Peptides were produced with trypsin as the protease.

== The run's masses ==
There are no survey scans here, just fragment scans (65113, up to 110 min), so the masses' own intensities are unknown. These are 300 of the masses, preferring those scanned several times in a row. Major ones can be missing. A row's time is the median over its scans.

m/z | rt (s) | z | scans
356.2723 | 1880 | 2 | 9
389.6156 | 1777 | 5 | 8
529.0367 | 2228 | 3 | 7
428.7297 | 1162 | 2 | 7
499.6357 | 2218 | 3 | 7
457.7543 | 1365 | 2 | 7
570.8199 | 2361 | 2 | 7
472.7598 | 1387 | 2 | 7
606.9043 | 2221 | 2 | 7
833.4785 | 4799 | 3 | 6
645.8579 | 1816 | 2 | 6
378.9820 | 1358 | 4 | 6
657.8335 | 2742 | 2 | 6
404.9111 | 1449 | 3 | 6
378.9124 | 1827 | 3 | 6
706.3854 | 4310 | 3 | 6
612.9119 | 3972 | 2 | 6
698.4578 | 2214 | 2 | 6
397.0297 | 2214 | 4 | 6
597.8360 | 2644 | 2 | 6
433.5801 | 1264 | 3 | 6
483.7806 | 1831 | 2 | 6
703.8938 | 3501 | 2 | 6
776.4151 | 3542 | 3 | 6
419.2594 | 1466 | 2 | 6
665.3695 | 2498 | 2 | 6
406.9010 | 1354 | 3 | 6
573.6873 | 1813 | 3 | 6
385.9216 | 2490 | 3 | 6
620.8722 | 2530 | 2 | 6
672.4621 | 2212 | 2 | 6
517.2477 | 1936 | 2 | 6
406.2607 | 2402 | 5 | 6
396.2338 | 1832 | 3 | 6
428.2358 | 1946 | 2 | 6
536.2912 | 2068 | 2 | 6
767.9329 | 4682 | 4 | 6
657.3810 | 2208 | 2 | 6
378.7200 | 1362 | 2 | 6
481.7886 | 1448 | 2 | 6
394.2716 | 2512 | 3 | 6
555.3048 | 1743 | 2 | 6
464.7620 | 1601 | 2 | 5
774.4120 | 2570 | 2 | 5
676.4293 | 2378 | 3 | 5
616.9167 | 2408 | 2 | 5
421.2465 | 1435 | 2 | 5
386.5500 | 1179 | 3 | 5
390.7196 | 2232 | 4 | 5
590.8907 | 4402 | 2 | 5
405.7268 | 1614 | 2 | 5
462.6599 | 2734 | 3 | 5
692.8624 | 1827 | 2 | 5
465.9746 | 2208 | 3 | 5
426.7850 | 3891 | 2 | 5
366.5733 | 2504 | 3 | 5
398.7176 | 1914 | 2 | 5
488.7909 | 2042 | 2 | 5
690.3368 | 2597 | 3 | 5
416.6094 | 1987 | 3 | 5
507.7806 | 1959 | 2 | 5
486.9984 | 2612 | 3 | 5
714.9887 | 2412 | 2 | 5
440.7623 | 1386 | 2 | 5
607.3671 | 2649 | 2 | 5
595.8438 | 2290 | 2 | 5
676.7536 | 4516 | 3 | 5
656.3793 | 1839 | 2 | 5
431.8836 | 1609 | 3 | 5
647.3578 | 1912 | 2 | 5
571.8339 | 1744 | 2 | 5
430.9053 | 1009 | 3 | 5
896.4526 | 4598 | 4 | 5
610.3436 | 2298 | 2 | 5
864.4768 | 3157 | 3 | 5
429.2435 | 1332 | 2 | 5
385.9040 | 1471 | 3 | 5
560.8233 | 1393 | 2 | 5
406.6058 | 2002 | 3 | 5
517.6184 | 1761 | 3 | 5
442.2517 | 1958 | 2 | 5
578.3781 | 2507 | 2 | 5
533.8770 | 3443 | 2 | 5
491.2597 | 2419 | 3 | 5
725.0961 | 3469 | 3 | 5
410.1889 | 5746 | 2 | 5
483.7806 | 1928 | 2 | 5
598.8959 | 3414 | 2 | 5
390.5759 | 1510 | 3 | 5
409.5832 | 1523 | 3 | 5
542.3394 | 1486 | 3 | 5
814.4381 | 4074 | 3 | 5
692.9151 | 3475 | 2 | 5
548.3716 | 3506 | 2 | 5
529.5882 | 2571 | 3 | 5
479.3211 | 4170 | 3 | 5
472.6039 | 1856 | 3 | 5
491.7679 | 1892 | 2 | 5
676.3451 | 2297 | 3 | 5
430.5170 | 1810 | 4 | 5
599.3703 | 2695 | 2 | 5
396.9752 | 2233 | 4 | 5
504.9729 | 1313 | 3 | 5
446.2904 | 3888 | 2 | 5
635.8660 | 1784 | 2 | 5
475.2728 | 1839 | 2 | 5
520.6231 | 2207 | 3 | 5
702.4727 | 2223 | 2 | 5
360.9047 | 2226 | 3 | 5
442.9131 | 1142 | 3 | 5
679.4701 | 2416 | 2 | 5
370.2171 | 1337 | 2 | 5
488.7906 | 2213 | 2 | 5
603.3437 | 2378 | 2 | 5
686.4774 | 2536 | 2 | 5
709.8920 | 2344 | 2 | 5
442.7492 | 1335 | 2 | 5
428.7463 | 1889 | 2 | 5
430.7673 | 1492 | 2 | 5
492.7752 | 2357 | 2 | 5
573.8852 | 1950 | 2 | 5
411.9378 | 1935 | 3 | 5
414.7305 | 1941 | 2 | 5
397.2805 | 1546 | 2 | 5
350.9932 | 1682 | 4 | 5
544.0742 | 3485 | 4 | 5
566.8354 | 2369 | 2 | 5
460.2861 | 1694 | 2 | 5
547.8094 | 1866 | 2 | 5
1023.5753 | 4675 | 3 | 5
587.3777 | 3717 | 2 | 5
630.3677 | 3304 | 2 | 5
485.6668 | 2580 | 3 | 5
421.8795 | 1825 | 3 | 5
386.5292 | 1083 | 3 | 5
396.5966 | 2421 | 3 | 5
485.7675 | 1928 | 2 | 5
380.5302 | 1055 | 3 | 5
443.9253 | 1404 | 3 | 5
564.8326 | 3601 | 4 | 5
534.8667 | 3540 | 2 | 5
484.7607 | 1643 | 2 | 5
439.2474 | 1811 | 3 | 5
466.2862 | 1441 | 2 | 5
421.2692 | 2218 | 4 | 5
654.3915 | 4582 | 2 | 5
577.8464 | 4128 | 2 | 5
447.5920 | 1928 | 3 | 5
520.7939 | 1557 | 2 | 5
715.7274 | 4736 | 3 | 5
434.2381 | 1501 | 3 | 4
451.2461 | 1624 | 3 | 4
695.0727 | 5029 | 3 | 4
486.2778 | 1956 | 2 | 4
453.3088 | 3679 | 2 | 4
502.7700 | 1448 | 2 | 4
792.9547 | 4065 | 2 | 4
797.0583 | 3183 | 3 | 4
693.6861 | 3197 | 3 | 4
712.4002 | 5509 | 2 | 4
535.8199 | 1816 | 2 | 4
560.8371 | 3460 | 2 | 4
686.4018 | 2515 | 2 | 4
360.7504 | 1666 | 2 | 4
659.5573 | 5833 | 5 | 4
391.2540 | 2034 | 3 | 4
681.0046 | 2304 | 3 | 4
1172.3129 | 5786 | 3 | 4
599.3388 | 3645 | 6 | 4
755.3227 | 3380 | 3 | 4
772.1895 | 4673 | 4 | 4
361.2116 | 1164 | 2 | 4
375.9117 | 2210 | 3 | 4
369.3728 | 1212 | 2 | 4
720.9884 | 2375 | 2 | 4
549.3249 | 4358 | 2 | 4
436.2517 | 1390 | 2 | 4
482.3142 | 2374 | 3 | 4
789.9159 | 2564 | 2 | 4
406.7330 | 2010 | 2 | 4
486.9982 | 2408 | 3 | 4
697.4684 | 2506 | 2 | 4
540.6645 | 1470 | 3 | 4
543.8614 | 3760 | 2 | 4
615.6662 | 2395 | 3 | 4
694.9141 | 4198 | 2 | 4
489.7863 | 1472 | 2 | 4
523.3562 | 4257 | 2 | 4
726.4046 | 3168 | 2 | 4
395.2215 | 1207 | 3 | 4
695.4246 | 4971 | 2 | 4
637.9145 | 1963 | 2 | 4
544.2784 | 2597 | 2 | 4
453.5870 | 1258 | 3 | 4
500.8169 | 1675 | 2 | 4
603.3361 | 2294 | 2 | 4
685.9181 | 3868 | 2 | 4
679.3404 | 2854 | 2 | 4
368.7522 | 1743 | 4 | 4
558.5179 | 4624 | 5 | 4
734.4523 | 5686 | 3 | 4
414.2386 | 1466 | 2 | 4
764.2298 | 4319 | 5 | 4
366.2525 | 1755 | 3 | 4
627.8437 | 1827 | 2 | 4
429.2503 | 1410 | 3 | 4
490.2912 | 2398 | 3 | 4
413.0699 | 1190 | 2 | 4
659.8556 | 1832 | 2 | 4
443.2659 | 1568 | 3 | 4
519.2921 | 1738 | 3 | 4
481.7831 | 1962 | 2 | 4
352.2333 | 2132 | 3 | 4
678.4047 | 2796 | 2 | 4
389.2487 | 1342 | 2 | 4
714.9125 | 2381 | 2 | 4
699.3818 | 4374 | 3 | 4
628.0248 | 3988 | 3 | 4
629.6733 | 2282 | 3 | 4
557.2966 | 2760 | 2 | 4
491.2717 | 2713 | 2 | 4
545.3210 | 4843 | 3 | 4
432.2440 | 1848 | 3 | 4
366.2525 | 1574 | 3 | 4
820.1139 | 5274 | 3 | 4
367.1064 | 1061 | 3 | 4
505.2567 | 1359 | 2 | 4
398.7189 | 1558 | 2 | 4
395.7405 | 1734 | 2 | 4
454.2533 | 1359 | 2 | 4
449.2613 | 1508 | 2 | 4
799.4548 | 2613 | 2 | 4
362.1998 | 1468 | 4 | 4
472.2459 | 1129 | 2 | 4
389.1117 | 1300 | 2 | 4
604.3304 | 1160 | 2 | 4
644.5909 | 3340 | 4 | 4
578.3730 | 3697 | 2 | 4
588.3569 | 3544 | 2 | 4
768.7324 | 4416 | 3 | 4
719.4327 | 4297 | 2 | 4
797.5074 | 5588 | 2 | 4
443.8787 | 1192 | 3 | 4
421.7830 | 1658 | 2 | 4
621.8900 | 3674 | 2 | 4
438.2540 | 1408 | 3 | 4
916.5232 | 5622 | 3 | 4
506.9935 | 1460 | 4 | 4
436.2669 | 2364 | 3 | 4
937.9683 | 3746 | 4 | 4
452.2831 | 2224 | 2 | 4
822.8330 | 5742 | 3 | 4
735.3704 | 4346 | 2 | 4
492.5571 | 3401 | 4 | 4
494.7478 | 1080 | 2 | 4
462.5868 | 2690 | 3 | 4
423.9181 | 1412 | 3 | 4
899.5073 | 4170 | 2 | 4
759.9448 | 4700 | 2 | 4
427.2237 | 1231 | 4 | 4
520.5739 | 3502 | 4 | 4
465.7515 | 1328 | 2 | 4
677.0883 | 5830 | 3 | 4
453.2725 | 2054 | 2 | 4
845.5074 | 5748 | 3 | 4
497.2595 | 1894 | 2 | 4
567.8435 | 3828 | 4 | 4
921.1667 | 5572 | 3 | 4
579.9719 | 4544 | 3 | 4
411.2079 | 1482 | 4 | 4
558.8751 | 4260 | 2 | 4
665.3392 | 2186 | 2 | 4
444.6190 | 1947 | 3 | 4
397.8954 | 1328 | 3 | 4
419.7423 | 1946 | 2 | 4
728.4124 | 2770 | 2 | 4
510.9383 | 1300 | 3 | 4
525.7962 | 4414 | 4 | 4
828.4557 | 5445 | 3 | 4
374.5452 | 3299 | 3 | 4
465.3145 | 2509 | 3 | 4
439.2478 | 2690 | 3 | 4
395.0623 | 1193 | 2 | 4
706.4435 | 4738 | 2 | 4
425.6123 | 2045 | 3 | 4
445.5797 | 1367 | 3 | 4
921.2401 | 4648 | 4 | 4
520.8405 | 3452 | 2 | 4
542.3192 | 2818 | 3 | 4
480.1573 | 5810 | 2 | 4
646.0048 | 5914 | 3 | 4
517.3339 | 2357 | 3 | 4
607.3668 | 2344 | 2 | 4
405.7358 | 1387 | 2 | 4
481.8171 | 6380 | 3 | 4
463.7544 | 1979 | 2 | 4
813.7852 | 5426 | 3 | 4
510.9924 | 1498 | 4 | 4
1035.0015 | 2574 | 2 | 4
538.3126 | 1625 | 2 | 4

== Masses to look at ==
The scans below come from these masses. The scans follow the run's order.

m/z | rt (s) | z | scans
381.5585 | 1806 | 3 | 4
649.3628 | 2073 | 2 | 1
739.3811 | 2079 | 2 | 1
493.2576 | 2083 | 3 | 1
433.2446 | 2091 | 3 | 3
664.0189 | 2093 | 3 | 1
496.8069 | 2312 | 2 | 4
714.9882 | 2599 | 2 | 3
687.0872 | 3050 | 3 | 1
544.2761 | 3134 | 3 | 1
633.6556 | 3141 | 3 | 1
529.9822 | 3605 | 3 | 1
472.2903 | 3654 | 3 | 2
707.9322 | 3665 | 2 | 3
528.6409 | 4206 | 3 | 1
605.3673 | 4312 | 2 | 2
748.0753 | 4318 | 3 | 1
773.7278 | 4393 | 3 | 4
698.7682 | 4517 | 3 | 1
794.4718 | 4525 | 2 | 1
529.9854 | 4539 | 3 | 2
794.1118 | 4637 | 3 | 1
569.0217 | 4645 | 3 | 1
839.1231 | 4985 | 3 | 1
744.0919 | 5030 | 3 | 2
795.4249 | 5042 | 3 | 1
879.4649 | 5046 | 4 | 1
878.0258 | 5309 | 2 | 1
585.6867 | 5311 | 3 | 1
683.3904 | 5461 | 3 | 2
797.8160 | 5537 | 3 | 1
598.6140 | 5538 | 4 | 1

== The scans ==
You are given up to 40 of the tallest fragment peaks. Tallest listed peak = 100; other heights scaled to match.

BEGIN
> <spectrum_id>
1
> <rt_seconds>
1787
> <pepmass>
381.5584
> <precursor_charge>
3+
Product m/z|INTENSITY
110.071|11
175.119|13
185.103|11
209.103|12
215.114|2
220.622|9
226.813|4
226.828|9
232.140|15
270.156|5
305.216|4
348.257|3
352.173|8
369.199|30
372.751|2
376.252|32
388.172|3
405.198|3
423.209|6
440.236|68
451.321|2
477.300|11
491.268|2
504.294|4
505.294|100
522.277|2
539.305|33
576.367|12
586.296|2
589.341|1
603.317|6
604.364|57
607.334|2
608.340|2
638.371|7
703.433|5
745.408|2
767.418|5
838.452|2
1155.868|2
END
Peak labels: y1 at 175.119 | y2 at 232.140 | y3 at 369.199 | y3++ at 185.103 | y4 at 440.236 | y4++ at 220.622 | y5 at 539.305 | y5++ at 270.156 | y6 at 638.371 | y7 at 767.418 | b1 at 376.252 | b2 at 505.294 | b3 at 604.364 | b4 at 703.433 | y2-NH3 at 215.114 | y3-NH3 at 352.173 | y4-NH3 at 423.209 | y5-NH3 at 522.277 | a1 at 348.257 | a2 at 477.300 | a3 at 576.367 | internal AH at 209.103 | H immonium at 110.071 | cleaved tag at 305.216
Top candidate: [+304.2071]-AEVVAHGR
Probability correct: 99%
Runners-up: none close

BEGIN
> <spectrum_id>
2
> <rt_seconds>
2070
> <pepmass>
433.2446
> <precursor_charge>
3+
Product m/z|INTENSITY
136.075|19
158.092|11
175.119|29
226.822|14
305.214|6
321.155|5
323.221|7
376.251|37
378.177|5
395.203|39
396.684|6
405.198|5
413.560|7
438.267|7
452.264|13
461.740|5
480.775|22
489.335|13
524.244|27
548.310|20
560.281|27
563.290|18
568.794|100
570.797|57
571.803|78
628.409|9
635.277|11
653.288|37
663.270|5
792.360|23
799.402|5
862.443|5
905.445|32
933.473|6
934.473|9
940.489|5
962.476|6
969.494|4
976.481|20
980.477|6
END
Peak labels: y1 at 175.119 | y3 at 395.203 | y4 at 524.244 | y5 at 653.288 | y6++ at 405.198 | y7++ at 461.740 | b1 at 376.251 | b2 at 489.335 | b3++ at 323.221 | b5++ at 452.264 | b6++ at 480.775 | y1-NH3 at 158.092 | y2-NH3 at 321.155 | y3-NH3 at 378.177 | y5-H2O at 635.277 | y6-NH3 at 792.360 | y6-NH3++ at 396.684 | y7-NH3 at 905.445 | b3-NH3 at 628.409 | Y immonium at 136.075 | cleaved tag at 305.214
Top candidate: [+304.2071]-ALREEGYR
Probability correct: 99%
Runners-up: none close

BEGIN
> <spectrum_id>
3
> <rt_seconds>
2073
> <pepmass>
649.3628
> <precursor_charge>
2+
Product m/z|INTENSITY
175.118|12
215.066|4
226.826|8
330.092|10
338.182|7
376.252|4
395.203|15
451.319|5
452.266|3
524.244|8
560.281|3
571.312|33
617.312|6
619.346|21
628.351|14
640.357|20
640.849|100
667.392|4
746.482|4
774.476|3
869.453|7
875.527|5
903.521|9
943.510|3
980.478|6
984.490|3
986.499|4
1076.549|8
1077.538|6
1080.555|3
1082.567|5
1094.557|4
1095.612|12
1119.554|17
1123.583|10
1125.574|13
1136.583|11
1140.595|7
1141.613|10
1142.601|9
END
Same neutral mass as scan 2, at another charge and at about the same time. The peaks in common include scan 2's b1, b5++, y1, y3 and y4.
Peak labels: y1 at 175.118 | y2 at 338.182 | y3 at 395.203 | y4 at 524.244 | b1 at 376.252 | b4 at 774.476 | b5 at 903.521 | b5++ at 452.266 | b6-NH3 at 943.510 | a4 at 746.482 | a5 at 875.527 | precursor-H2O++ at 640.357 | precursor-NH3++ at 640.849
Top candidate: [+304.2071]-ALREEGYR
Probability correct: 99%
Runners-up: none close

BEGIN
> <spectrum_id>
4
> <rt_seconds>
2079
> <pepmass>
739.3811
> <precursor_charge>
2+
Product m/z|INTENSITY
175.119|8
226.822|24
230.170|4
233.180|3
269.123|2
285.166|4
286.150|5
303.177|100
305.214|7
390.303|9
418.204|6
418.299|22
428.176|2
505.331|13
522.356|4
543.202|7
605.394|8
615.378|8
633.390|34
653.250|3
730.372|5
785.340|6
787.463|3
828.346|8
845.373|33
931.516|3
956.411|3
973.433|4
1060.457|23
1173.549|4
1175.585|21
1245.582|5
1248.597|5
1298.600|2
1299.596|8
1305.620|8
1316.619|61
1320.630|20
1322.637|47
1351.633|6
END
Peak labels: y1 at 175.119 | y2 at 303.177 | y3 at 418.204 | y8 at 845.373 | y9 at 973.433 | y10 at 1060.457 | b1 at 418.299 | b2 at 505.331 | b3 at 633.390 | b5 at 787.463 | b7 at 931.516 | b9 at 1175.585 | y2-H2O at 285.166 | y2-NH3 at 286.150 | y8-NH3 at 828.346 | y9-NH3 at 956.411 | b3-H2O at 615.378 | a1 at 390.303 | a3 at 605.394 | precursor-H2O++ at 730.372 | internal PGGSE at 428.176 | internal PGGSED at 543.202 | cleaved tag at 305.214
Top candidate: [+304.2071]-LSQPGGSEDQR
Probability correct: 99%
Runners-up: none close

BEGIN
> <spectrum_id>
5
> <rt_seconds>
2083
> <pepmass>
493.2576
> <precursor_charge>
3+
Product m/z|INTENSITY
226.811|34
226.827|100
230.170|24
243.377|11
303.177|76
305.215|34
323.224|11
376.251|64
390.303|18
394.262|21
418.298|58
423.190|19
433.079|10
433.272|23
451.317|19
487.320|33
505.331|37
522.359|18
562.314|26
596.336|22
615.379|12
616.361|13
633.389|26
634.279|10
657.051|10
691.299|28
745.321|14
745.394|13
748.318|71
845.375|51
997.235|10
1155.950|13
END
The same neutral mass as scan 4, in a different charge state and at about the same time. The peaks in common include scan 4's b1, b2, b3, y2 and y8.
Peak labels: y2 at 303.177 | y5 at 634.279 | y6 at 691.299 | y7 at 748.318 | y8 at 845.375 | y8++ at 423.190 | b1 at 418.298 | b2 at 505.331 | b3 at 633.389 | b2-H2O at 487.320 | b3-H2O at 615.379 | b3-NH3 at 616.361 | a1 at 390.303 | cleaved tag at 305.215
Top candidate: [+304.2071]-LSQPGGSEDQR
Probability correct: 99%
Runners-up: none close

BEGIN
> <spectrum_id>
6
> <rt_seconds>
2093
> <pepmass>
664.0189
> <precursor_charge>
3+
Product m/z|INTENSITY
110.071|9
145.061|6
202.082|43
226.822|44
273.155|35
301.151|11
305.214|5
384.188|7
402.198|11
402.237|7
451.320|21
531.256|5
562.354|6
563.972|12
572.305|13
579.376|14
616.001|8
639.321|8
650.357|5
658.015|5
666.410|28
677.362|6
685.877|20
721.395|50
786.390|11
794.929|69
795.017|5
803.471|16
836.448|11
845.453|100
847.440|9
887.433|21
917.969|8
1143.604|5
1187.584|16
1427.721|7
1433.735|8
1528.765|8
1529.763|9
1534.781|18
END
Peak labels: y1 at 451.320 | y2 at 579.376 | y3 at 666.410 | y4 at 803.471 | y4++ at 402.237 | y7 at 1143.604 | y7++ at 572.305 | y8++ at 650.357 | y9++ at 685.877 | y10++ at 721.395 | y11++ at 794.929 | y12++ at 845.453 | y14+++ at 616.001 | b2 at 145.061 | b3 at 202.082 | b4 at 301.151 | b5 at 402.198 | b9 at 847.440 | b12 at 1187.584 | y2-NH3 at 562.354 | y9-NH3++ at 677.362 | y12-H2O++ at 836.448 | b5-H2O at 384.188 | b6-H2O at 531.256 | a4 at 273.155 | precursor-H2O+++ at 658.015 | H immonium at 110.071 | cleaved tag at 305.214
Top candidate: SGGVTFAARPQDHSQK[+304.2071]
Probability correct: 99%
Runners-up: none close

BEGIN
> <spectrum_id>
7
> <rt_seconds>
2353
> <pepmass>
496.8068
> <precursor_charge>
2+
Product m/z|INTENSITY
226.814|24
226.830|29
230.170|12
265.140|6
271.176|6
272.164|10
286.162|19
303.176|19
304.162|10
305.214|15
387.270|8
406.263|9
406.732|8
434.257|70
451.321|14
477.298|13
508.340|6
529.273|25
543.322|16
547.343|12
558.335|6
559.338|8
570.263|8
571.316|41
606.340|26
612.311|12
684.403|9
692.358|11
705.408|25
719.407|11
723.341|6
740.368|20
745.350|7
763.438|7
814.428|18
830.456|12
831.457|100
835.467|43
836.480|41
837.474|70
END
Peak labels: -
Top candidate: unknown

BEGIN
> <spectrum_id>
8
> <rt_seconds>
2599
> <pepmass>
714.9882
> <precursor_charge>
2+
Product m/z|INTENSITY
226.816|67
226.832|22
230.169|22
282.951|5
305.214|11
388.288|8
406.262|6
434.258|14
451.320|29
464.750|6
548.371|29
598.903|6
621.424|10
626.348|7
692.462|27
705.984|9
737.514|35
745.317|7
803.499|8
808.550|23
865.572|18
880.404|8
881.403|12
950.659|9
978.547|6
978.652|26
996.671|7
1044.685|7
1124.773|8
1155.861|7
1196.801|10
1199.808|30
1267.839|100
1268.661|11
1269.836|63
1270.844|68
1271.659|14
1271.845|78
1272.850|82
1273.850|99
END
Peak labels: -
Top candidate: unknown

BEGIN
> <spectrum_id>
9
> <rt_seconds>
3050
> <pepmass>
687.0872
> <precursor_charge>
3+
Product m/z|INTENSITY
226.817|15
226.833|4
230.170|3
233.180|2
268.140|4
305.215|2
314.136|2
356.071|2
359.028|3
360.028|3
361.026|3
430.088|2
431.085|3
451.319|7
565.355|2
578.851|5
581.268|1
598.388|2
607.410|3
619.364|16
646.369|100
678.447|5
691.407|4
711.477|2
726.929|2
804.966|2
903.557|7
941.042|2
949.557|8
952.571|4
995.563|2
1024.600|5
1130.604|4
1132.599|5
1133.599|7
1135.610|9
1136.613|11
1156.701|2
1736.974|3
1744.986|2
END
Peak labels: y1 at 451.319 | y3 at 607.410 | y4 at 678.447 | y6 at 903.557 | b5 at 1156.701 | b5++ at 578.851 | b7++ at 691.407 | b8++ at 726.929 | b10++ at 804.966 | cleaved tag at 305.215
Top candidate: [+304.2071]-GTFK[+304.2071]NPQAGVK[+304.2071]
Probability correct: 90%
Runners-up: none close

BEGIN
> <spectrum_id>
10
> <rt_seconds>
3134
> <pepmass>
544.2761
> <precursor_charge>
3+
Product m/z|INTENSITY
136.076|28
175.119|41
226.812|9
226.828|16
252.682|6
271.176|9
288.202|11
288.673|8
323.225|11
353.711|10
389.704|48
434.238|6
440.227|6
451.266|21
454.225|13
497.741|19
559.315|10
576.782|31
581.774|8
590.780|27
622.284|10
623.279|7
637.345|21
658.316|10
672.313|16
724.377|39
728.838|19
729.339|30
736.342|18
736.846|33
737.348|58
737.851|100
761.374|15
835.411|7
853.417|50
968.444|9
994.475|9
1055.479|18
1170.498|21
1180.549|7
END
Peak labels: y1 at 175.119 | y2 at 288.202 | y3 at 451.266 | y4 at 637.345 | y5 at 724.377 | y6 at 853.417 | y7 at 968.444 | y8 at 1055.479 | y9 at 1170.498 | b2++ at 288.673 | b4++ at 389.704 | b5++ at 454.225 | b6 at 994.475 | b6++ at 497.741 | b7 at 1180.549 | b7++ at 590.780 | b8++ at 672.313 | y2-NH3 at 271.176 | y3-NH3 at 434.238 | y6-H2O at 835.411 | b2-NH3 at 559.315 | b4-NH3 at 761.374 | b7-H2O++ at 581.774 | Y immonium at 136.076
Top candidate: [+304.2071]-RDSDESWYLR
Probability correct: 99%
Runners-up: none close

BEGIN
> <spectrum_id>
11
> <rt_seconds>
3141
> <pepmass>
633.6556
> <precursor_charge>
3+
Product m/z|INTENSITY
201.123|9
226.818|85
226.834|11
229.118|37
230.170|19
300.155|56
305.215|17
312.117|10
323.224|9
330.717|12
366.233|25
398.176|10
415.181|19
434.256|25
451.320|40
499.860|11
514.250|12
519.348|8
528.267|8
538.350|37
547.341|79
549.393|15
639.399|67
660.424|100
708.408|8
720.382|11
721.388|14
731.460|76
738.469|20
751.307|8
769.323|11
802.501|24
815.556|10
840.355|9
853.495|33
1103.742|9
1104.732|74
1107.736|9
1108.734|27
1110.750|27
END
Peak labels: y3 at 398.176 | y6 at 769.323 | y7 at 840.355 | b1 at 434.256 | b2 at 547.341 | b3 at 660.424 | b4 at 731.460 | b5 at 802.501 | y6-H2O at 751.307 | a2 at 519.348 | cleaved tag at 305.215
Top candidate: [+304.2071]-ELLAAQEAEQNNQH
Probability correct: 99%
Runners-up: none close

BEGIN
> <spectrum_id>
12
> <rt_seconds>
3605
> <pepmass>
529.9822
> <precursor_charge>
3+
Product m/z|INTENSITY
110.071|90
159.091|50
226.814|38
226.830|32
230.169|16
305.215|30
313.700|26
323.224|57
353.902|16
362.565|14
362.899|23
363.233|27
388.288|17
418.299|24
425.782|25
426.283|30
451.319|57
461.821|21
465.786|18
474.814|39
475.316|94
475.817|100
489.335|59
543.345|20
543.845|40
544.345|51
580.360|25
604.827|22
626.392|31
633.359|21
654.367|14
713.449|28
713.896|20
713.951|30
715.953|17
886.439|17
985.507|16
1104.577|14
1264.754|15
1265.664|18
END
Peak labels: -
Top candidate: no reliable match

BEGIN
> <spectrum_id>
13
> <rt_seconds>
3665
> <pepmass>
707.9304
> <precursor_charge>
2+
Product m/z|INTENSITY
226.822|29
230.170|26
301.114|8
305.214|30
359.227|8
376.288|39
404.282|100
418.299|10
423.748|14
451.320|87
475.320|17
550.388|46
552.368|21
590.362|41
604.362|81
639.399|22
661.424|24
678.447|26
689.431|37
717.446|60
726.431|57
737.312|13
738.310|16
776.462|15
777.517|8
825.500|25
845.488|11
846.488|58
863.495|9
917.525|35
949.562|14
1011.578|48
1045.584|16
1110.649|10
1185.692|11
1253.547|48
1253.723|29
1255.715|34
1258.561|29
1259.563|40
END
Peak labels: y1 at 451.320 | y2 at 552.368 | y3 at 639.399 | y4 at 726.431 | y5 at 825.500 | y6 at 1011.578 | b1 at 404.282 | b2 at 590.362 | b3 at 689.431 | b4 at 776.462 | b5 at 863.495 | b5-H2O at 845.488 | a1 at 376.288 | cleaved tag at 305.214
Top candidate: [+304.2071]-VWVSSTK[+304.2071]
Probability correct: 99%
Runners-up: none close
Apparently also in the isolation window: [+304.2071]-VAEIEAQQGDVQVK[+304.2071]/3 at m/z 708.07, with b2 at 475.320 | y2 at 550.388 | b3 at 604.362 | y3 at 678.447 | b4 at 717.446 | y4 at 777.517 | b5 at 846.488 | b6 at 917.525 | y6 at 949.562 | b7 at 1045.584

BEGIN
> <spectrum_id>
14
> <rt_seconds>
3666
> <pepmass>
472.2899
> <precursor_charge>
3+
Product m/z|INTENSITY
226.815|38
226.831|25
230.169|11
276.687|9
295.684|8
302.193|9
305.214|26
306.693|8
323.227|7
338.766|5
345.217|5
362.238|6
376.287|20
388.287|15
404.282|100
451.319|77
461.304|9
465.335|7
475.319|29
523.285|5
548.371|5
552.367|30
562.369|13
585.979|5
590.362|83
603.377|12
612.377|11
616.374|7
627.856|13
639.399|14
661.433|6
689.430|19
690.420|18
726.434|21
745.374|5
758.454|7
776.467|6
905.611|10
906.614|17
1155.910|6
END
Same neutral mass as scan 13, at another charge and at about the same time. The peaks in common include that scan's b1, b2, b3, b4, y1, y2, y3 and y4.
Peak labels: y1 at 451.319 | y2 at 552.367 | y2++ at 276.687 | y3 at 639.399 | y4 at 726.434 | b1 at 404.282 | b2 at 590.362 | b3 at 689.430 | b4 at 776.467 | b4-H2O at 758.454 | a1 at 376.287 | a2 at 562.369 | a3 at 661.433 | cleaved tag at 305.214
Top candidate: [+304.2071]-VWVSSTK[+304.2071]
Probability correct: 99%
Runners-up: none close

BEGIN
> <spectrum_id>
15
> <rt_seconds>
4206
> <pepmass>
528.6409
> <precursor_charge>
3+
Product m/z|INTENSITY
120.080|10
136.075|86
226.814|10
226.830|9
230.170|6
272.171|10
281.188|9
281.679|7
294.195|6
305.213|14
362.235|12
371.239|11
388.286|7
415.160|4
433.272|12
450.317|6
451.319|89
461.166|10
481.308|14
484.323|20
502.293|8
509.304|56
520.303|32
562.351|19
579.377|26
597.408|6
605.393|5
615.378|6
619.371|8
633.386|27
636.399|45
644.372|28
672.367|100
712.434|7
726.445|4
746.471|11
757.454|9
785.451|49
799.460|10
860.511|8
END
Peak labels: y1 at 451.319 | y2 at 579.377 | y3 at 636.399 | y4 at 799.460 | b1 at 362.235 | b2 at 509.304 | b3 at 672.367 | b4 at 785.451 | y2-NH3 at 562.351 | y2-NH3++ at 281.679 | y3-NH3 at 619.371 | a2 at 481.308 | a3 at 644.372 | a4 at 757.454 | F immonium at 120.080 | Y immonium at 136.075 | cleaved tag at 305.213
Top candidate: [+304.2071]-GFYLYGQK[+304.2071]
Probability correct: 99%
Runners-up: none close

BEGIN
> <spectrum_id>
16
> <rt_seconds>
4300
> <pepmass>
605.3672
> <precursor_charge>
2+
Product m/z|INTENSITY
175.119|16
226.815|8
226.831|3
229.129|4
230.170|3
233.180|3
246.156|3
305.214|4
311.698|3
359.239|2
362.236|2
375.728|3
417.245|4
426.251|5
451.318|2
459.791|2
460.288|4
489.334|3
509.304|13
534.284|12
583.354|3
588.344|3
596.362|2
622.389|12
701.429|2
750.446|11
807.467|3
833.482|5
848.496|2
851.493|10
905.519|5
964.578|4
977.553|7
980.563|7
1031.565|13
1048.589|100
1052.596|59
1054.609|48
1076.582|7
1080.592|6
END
Peak labels: y1 at 175.119 | y2 at 246.156 | y3 at 359.239 | y4 at 460.288 | y5 at 588.344 | y6 at 701.429 | y7 at 848.496 | b1 at 362.236 | b2 at 509.304 | b3 at 622.389 | b4 at 750.446 | b5 at 851.493 | b6 at 964.578 | y2-NH3 at 229.129 | b5-H2O at 833.482 | precursor-H2O++ at 596.362 | cleaved tag at 305.214
Top candidate: [+304.2071]-GFLQTLAR
Probability correct: 99%
Runners-up: none close

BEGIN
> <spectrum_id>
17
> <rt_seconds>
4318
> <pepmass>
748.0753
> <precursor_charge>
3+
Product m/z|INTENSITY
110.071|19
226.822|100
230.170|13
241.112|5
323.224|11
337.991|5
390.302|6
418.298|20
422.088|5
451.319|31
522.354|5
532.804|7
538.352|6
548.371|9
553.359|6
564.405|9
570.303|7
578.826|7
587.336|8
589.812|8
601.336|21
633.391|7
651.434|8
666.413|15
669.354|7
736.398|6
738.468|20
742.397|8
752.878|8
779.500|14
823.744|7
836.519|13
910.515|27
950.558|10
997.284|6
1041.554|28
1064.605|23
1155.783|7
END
Peak labels: y1 at 451.319 | y2 at 564.405 | y3 at 651.434 | y4 at 738.468 | y6 at 910.515 | y7 at 1041.554 | y8++ at 589.812 | b1 at 418.298 | b3 at 666.413 | b4 at 779.500 | b5 at 836.519 | b6 at 950.558 | b7 at 1064.605 | b8++ at 601.336 | b11++ at 752.878 | a1 at 390.302 | precursor-NH3+++ at 742.397 | H immonium at 110.071
Top candidate: [+304.2071]-ITFLGNNHMGDSSLK[+304.2071]
Probability correct: 99%
Runners-up: none close

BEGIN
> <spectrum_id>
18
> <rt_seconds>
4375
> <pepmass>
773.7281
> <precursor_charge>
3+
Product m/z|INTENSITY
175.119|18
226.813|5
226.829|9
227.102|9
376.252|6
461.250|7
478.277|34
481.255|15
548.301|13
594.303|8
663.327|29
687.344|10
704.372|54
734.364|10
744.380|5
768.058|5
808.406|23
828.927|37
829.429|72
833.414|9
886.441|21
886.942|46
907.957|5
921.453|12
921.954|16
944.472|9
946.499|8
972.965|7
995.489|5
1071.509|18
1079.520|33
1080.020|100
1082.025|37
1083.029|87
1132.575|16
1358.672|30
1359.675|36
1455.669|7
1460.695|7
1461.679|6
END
Peak labels: y1 at 175.119 | y4 at 478.277 | y6 at 704.372 | y7 at 833.414 | y8 at 946.499 | y9 at 1132.575 | y11 at 1358.672 | y14++ at 828.927 | y15++ at 886.441 | b1 at 376.252 | b3 at 548.301 | b4 at 663.327 | b5 at 734.364 | b7++ at 481.255 | b9++ at 594.303 | b10++ at 687.344 | b12++ at 808.406 | b14++ at 921.453 | y4-NH3 at 461.250 | b7-NH3 at 944.472 | precursor-NH3+++ at 768.058 | internal PE at 227.102 | y14++ M+1 at 829.429 | b14++ M+1 at 921.954 | y11 M+1 at 1359.675
Top candidate: [+304.2071]-AGDDAARPEWLEPEFGVR
Probability correct: 99%
Runners-up: none close

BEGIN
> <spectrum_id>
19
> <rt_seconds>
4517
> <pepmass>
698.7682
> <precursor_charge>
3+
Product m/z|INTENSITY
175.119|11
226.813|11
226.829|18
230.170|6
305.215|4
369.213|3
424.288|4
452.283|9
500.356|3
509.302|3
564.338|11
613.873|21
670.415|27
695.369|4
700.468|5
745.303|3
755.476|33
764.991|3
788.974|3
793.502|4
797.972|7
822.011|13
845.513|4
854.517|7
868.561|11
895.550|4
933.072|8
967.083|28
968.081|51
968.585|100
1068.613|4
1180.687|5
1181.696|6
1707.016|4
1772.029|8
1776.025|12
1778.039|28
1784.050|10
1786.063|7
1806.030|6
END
Peak labels: y1 at 175.119 | y4 at 500.356 | y7 at 755.476 | y8 at 868.561 | y10++ at 700.468 | y11++ at 764.991 | y12++ at 793.502 | y13++ at 822.011 | b1 at 452.283 | b2 at 509.302 | b4 at 695.369 | b5++ at 564.338 | b6++ at 613.873 | b7++ at 670.415 | b10++ at 797.972 | b11++ at 854.517 | b10-H2O++ at 788.974 | b11-H2O++ at 845.513 | a1 at 424.288 | internal LPGT at 369.213 | cleaved tag at 305.215
Top candidate: [+304.2071]-FGGEK[+304.2071]VLPGTIIVR
Probability correct: 99%
Runners-up: none close

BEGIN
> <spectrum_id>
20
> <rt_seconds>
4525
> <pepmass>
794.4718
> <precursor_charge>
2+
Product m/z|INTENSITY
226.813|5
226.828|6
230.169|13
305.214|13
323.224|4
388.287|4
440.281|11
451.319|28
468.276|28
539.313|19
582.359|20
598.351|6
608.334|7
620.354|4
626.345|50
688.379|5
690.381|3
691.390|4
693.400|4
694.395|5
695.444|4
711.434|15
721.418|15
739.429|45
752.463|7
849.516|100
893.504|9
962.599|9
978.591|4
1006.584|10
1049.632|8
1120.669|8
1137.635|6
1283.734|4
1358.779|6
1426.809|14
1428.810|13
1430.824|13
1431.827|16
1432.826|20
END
Peak labels: y1 at 451.319 | y2 at 582.359 | y3 at 695.444 | y4 at 752.463 | y5 at 849.516 | y6 at 962.599 | y7 at 1049.632 | y8 at 1120.669 | b1 at 468.276 | b2 at 539.313 | b3 at 626.345 | b4 at 739.429 | b6 at 893.504 | b7 at 1006.584 | b8 at 1137.635 | b3-H2O at 608.334 | b4-H2O at 721.418 | a1 at 440.281 | a3 at 598.351 | a4 at 711.434 | a7 at 978.591 | cleaved tag at 305.214
Top candidate: [+304.2071]-YASLPGIMK[+304.2071]
Probability correct: 99%
Runners-up: none close

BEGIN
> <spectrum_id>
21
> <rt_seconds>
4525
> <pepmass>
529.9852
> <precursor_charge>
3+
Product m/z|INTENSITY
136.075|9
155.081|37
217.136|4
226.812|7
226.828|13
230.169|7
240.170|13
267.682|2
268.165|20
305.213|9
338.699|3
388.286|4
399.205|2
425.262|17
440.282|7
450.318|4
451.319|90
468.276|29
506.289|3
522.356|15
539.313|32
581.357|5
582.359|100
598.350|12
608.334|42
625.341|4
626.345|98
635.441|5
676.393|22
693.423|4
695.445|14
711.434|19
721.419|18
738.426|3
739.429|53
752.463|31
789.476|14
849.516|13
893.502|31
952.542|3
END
Same neutral mass as scan 20, in a different charge state and at about the same time. Recurring here: that scan's b3, b4, b6, y1, y2, y3, y4 and y5.
Peak labels: y1 at 451.319 | y2 at 582.359 | y3 at 695.445 | y4 at 752.463 | y5 at 849.516 | y5++ at 425.262 | b1 at 468.276 | b2 at 539.313 | b3 at 626.345 | b4 at 739.429 | b6 at 893.502 | b3-H2O at 608.334 | b4-H2O at 721.419 | a1 at 440.282 | a3 at 598.350 | a4 at 711.434 | internal PG at 155.081 | internal LPG at 268.165 | internal PGIM at 399.205 | Y immonium at 136.075 | cleaved tag at 305.213
Top candidate: [+304.2071]-YASLPGIMK[+304.2071]
Probability correct: 99%
Runners-up: none close
Apparently also in the isolation window: [+304.2071]-GSGLGLYLAK[+304.2071]/3 at m/z 529.66, with b3 at 506.289 | y2 at 522.356 | y3 at 635.441 | b5 at 676.393 | b6 at 789.476 | b7 at 952.542

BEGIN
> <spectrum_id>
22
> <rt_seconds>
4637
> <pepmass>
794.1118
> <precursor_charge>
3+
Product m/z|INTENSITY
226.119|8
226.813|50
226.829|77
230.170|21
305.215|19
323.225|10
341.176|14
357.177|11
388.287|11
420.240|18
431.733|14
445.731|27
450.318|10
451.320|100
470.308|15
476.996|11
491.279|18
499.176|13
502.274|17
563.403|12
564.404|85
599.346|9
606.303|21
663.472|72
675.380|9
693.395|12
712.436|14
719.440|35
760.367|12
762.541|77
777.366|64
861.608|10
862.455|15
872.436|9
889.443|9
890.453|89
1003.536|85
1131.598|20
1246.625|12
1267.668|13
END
Peak labels: y1 at 451.320 | y2 at 564.404 | y3 at 663.472 | y4 at 762.541 | y5 at 861.608 | b1 at 420.240 | b2 at 491.279 | b3 at 606.303 | b5 at 777.366 | b6 at 890.453 | b7 at 1003.536 | b8 at 1131.598 | b9 at 1246.625 | b6-H2O at 872.436 | a6 at 862.455 | internal LQD at 357.177 | cleaved tag at 305.215
Top candidate: [+304.2071]-DAN[+0.9840]GNILQDGDTVVVIK[+304.2071]
Probability correct: 95%
Runners-up: none close

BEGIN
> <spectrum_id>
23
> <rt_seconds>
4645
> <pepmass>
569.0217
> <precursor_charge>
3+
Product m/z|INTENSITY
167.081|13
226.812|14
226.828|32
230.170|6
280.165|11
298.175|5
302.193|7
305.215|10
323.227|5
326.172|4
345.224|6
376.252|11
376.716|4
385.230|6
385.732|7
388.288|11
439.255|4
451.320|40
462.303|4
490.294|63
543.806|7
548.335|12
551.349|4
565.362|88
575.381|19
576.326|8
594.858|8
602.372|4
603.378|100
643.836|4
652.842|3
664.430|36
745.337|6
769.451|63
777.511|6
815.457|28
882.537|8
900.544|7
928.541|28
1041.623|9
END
Peak labels: y1 at 451.320 | y2 at 565.362 | y3 at 664.430 | y4 at 777.511 | b1 at 376.252 | b2 at 490.294 | b3 at 603.378 | b5 at 815.457 | b6 at 928.541 | b7 at 1041.623 | y2-NH3 at 548.335 | a2 at 462.303 | a3 at 575.381 | a6 at 900.544 | internal IPS[+27.9949] at 326.172 | internal IPS[+27.9949]I at 439.255 | cleaved tag at 305.215
Top candidate: [+304.2071]-ANIPS[+27.9949]ILVNK[+304.2071]
Probability correct: 65%
Runners-up: [+304.2071]-ANIPS[+27.9949]IIVNK[+304.2071] (25%)

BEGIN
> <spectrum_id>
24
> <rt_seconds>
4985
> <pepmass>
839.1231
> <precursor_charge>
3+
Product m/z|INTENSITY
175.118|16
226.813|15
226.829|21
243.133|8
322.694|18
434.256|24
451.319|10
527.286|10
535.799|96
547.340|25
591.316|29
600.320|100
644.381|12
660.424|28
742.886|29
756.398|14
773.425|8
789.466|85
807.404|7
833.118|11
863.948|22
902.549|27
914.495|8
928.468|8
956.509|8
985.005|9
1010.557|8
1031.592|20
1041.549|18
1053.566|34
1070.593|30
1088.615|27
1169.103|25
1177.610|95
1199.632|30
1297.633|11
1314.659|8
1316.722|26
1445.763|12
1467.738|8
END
Peak labels: y1 at 175.118 | y5 at 644.381 | y5++ at 322.694 | y6 at 773.425 | y9 at 1070.593 | y9++ at 535.799 | y10 at 1199.632 | y10++ at 600.320 | y11 at 1314.659 | y13++ at 742.886 | y14++ at 807.404 | y15++ at 863.948 | y16++ at 928.468 | y17++ at 985.005 | y18++ at 1041.549 | b1 at 434.256 | b2 at 547.340 | b3 at 660.424 | b4 at 789.466 | b5 at 902.549 | b6 at 1031.592 | b7 at 1088.615 | b9 at 1316.722 | b10 at 1445.763 | y6-NH3 at 756.398 | y8-NH3 at 956.509 | y9-NH3 at 1053.566 | y9-NH3++ at 527.286 | y10-H2O++ at 591.316 | y11-NH3 at 1297.633 | y13-NH3 at 1467.738 | precursor-H2O+++ at 833.118 | internal LE at 243.133
Top candidate: [+304.2071]-ELLEIEGLDEPTVEALRER
Probability correct: 99%
Runners-up: none close

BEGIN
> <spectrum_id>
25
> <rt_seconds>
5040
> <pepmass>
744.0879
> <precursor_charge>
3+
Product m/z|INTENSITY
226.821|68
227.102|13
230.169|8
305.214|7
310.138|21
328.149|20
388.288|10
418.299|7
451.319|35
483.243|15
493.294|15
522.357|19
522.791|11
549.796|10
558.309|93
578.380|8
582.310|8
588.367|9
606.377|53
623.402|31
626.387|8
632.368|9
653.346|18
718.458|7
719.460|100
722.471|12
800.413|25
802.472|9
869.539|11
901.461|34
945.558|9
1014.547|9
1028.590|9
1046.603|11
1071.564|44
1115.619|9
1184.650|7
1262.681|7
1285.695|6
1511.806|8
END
Peak labels: y4 at 483.243 | y5 at 582.310 | y6 at 653.346 | y7 at 800.413 | y8 at 901.461 | y9 at 1014.547 | y10 at 1071.564 | y11 at 1184.650 | y12 at 1285.695 | y14 at 1511.806 | b2 at 493.294 | b3 at 606.377 | b4 at 719.460 | b6 at 945.558 | b7 at 1046.603 | b3-H2O at 588.367 | a3 at 578.380 | internal PE at 227.102 | internal PET-H2O at 310.138 | internal PET at 328.149 | cleaved tag at 305.214
Top candidate: [+304.2071]-STILPETIGLTFAVHNGR
Probability correct: 99%
Runners-up: none close
Apparently also in the isolation window: [+304.2071]-VGNGIGQNAFVFVTAK[+304.2071]/3 at m/z 744.10, with y1 at 451.319 | y2 at 522.357 | y3 at 623.402 | b4 at 632.368 | y4 at 722.471 | b6 at 802.472 | y5 at 869.539 | b10 at 1262.681

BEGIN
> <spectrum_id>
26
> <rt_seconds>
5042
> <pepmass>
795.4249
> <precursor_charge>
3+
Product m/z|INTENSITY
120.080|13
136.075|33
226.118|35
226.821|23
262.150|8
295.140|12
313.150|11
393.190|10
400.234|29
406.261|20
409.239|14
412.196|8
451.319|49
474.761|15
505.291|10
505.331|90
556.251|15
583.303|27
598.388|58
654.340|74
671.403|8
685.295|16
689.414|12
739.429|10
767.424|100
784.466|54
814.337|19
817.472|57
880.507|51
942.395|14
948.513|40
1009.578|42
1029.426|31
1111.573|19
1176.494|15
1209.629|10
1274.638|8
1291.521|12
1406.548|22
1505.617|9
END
Peak labels: y1 at 451.319 | y2 at 598.388 | y3 at 784.466 | y5 at 1009.578 | y5++ at 505.291 | b1 at 406.261 | b2 at 505.331 | b4 at 689.414 | b5 at 817.472 | b6 at 948.513 | b7 at 1111.573 | b8 at 1274.638 | b4-H2O at 671.403 | internal PQ at 226.118 | internal PSQ-H2O at 295.140 | internal PSQ at 313.150 | internal PQW at 412.196 | F immonium at 120.080 | Y immonium at 136.075
Top candidate: [+304.2071]-TVPSQMYYTPQWFK[+304.2071]
Probability correct: 99%
Runners-up: none close
Apparently also in the isolation window: [+304.2071]-YDAILVDDFSQEEYMSR/3 at m/z 795.71, with y2 at 262.150 | y3 at 393.190 | y4 at 556.251 | b2 at 583.303 | b3 at 654.340 | y5 at 685.295 | b4 at 767.424 | y6 at 814.337 | b5 at 880.507 | y7 at 942.395 | y8 at 1029.426 | y9 at 1176.494 | b8 at 1209.629 | y10 at 1291.521 | y11 at 1406.548 | y12 at 1505.617

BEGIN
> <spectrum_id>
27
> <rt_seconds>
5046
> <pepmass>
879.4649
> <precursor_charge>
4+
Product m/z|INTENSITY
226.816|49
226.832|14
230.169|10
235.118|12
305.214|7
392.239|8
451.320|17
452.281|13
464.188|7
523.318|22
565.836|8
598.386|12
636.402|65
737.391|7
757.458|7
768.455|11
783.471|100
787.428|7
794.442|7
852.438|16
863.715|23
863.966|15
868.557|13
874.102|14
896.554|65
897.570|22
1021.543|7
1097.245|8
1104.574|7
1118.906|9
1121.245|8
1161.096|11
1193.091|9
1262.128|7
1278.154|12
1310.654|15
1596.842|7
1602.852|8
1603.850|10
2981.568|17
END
Peak labels: y1 at 451.320 | y2 at 598.386 | y12++ at 1021.543 | y15++ at 1193.091 | b1 at 452.281 | b2 at 523.318 | b3 at 636.402 | b4 at 783.471 | b5 at 896.554 | b7++ at 565.836 | b10++ at 737.391 | y4-CH4SO at 768.455 | y15-CH4SO++ at 1161.096 | a5 at 868.557 | internal PH at 235.118 | internal PHND at 464.188 | cleaved tag at 305.214
Top candidate: [+304.2071]-FAIFIPHNDNGYDEAK[+304.2071]IESM[+15.9949]FK[+304.2071]
Probability correct: 90%
Runners-up: none close

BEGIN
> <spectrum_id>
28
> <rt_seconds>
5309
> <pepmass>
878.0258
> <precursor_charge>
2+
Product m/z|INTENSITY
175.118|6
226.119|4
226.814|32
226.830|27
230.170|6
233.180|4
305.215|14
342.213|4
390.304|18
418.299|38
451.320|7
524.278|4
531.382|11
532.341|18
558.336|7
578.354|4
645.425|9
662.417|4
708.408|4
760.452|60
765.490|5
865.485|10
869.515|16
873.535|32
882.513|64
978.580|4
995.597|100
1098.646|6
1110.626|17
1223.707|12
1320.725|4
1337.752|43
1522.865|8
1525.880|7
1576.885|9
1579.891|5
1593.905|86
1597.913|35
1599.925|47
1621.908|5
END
Peak labels: y1 at 175.118 | y5 at 558.336 | y9 at 882.513 | y10 at 995.597 | y11 at 1110.626 | y12 at 1223.707 | y13 at 1337.752 | b1 at 418.299 | b2 at 532.341 | b3 at 645.425 | b4 at 760.452 | b5 at 873.535 | b8 at 1098.646 | y3-NH3 at 342.213 | y9-NH3 at 865.485 | y10-NH3 at 978.580 | y13-NH3 at 1320.725 | a1 at 390.304 | precursor-NH3++ at 869.515 | internal PGA at 226.119 | internal PGAVAQ at 524.278 | cleaved tag at 305.215
Top candidate: [+304.2071]-INLDIPGAVAQALR
Probability correct: 99%
Runners-up: none close

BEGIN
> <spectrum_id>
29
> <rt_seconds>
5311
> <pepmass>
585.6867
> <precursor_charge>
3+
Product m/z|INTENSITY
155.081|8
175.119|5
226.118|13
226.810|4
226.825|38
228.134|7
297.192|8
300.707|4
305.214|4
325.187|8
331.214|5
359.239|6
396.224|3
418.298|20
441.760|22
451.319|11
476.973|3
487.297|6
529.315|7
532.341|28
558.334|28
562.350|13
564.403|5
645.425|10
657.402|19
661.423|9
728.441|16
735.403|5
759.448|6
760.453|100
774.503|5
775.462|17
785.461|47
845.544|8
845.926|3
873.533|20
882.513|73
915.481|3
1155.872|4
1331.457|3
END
Same neutral mass as scan 28, at another charge and at about the same time. The peaks in common include that scan's b1, b2, b3, b4, b5, y1, y5 and y9.
Peak labels: y1 at 175.119 | y3 at 359.239 | y4 at 487.297 | y5 at 558.334 | y6 at 657.402 | y7 at 728.441 | y8 at 785.461 | y9 at 882.513 | y9++ at 441.760 | b1 at 418.298 | b2 at 532.341 | b3 at 645.425 | b4 at 760.453 | b5 at 873.533 | a5 at 845.544 | internal PG at 155.081 | internal PGA at 226.118 | internal NL at 228.134 | internal PGAV at 325.187 | internal PGAVA at 396.224 | cleaved tag at 305.214
Top candidate: [+304.2071]-INLDIPGAVAQALR
Probability correct: 99%
Runners-up: none close

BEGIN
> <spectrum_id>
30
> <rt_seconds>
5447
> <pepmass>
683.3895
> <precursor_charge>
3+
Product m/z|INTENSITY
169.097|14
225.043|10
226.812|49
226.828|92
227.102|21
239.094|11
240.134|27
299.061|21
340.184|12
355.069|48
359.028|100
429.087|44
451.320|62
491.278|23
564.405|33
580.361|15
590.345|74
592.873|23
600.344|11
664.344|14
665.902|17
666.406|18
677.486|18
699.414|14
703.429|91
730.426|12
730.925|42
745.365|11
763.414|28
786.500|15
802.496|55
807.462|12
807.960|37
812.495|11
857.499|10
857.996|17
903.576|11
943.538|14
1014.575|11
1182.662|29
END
Peak labels: y5 at 664.344 | y6 at 763.414 | b2 at 491.278 | b3 at 590.345 | b4 at 703.429 | b5 at 802.496 | y5-CH4SO at 600.344 | y6-CH4SO at 699.414 | y7-CH4SO at 812.495 | y8-CH4SO at 943.538 | y9-CH4SO at 1014.575 | y11-CH4SO at 1182.662 | internal PAA at 240.134
Top candidate: [+304.2071]-ADVIVPAAMLVQTIM[+15.9949]R
Probability correct: 90%
Runners-up: none close

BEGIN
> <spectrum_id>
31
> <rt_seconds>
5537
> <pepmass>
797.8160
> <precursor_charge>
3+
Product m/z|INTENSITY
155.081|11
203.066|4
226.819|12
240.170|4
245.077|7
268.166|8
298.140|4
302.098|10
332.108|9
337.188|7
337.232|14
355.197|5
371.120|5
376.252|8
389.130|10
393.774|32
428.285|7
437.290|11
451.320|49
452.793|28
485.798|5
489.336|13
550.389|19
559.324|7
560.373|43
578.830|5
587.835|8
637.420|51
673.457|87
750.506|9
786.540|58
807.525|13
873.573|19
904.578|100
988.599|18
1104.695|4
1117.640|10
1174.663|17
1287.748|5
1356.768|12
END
Peak labels: y1 at 451.320 | y2 at 550.389 | y3 at 637.420 | y4 at 750.506 | y5 at 807.525 | y6 at 904.578 | y6++ at 452.793 | y8 at 1104.695 | b1 at 376.252 | b2 at 489.336 | b3 at 560.373 | b4 at 673.457 | b5 at 786.540 | b6 at 873.573 | b7 at 988.599 | b8 at 1117.640 | b9 at 1174.663 | b10 at 1287.748 | b11-H2O at 1356.768 | internal PG at 155.081 | internal SD at 203.066 | internal DE at 245.077 | internal LPG at 268.166 | internal DEG at 302.098 | internal SDE at 332.108 | internal SLPG at 355.197 | internal SDEG at 389.130
Top candidate: [+304.2071]-ALALLSDEGLSLPGISVK[+304.2071]
Probability correct: 99%
Runners-up: none close

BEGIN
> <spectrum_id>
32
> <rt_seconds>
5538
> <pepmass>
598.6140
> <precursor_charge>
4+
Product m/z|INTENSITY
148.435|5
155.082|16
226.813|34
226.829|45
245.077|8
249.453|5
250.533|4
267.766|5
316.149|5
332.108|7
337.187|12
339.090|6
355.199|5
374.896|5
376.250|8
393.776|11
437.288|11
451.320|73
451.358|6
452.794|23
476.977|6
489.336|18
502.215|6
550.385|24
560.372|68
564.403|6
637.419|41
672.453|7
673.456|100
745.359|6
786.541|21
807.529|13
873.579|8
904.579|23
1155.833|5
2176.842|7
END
Same neutral mass as scan 31, in a different charge state and at about the same time. Shared peaks include scan 31's b5, b6, y1, y2, y3, y5, y6 and y6++.
Peak labels: y1 at 451.320 | y2 at 550.385 | y3 at 637.419 | y5 at 807.529 | y6 at 904.579 | y6++ at 452.794 | b1 at 376.250 | b2 at 489.336 | b3 at 560.372 | b4 at 673.456 | b5 at 786.541 | b6 at 873.579 | internal PG at 155.082 | internal DE at 245.077 | internal LSD at 316.149 | internal SDE at 332.108 | internal SLPG at 355.199
Top candidate: [+304.2071]-ALALLSDEGLSLPGISVK[+304.2071]
Probability correct: 99%
Runners-up: none close

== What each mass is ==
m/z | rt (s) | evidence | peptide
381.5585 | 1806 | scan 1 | [+304.2071]-AEVVAHGR
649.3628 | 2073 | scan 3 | [+304.2071]-ALREEGYR
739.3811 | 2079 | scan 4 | [+304.2071]-LSQPGGSEDQR
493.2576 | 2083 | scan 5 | [+304.2071]-LSQPGGSEDQR
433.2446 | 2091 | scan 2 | [+304.2071]-ALREEGYR
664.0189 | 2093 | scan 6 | SGGVTFAARPQDHSQK[+304.2071]
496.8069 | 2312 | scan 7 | not assigned
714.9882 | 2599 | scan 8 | not assigned
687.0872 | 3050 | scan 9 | [+304.2071]-GTFK[+304.2071]NPQAGVK[+304.2071]
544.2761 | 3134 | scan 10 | [+304.2071]-RDSDESWYLR
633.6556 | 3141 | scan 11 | [+304.2071]-ELLAAQEAEQNNQH
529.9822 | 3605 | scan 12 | not assigned
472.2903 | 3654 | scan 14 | [+304.2071]-VWVSSTK[+304.2071]
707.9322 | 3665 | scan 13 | [+304.2071]-VWVSSTK[+304.2071]
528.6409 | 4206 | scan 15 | [+304.2071]-GFYLYGQK[+304.2071]
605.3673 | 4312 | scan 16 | [+304.2071]-GFLQTLAR
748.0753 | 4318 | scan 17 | [+304.2071]-ITFLGNNHMGDSSLK[+304.2071]
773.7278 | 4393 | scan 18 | [+304.2071]-AGDDAARPEWLEPEFGVR
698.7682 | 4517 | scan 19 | [+304.2071]-FGGEK[+304.2071]VLPGTIIVR
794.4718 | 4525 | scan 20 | [+304.2071]-YASLPGIMK[+304.2071]
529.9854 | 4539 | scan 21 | [+304.2071]-YASLPGIMK[+304.2071]
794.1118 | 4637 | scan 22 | [+304.2071]-DAN[+0.9840]GNILQDGDTVVVIK[+304.2071]
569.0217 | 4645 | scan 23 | [+304.2071]-ANIPS[+27.9949]ILVNK[+304.2071] (I or L uncertain)
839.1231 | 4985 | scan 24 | [+304.2071]-ELLEIEGLDEPTVEALRER
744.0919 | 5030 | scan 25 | [+304.2071]-STILPETIGLTFAVHNGR
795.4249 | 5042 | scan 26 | [+304.2071]-TVPSQMYYTPQWFK[+304.2071]
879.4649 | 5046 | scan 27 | [+304.2071]-FAIFIPHNDNGYDEAK[+304.2071]IESM[+15.9949]FK[+304.2071]
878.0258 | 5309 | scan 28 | [+304.2071]-INLDIPGAVAQALR
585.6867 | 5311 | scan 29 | [+304.2071]-INLDIPGAVAQALR
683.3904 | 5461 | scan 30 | [+304.2071]-ADVIVPAAMLVQTIM[+15.9949]R
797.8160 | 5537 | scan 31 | [+304.2071]-ALALLSDEGLSLPGISVK[+304.2071]
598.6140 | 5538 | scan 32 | [+304.2071]-ALALLSDEGLSLPGISVK[+304.2071]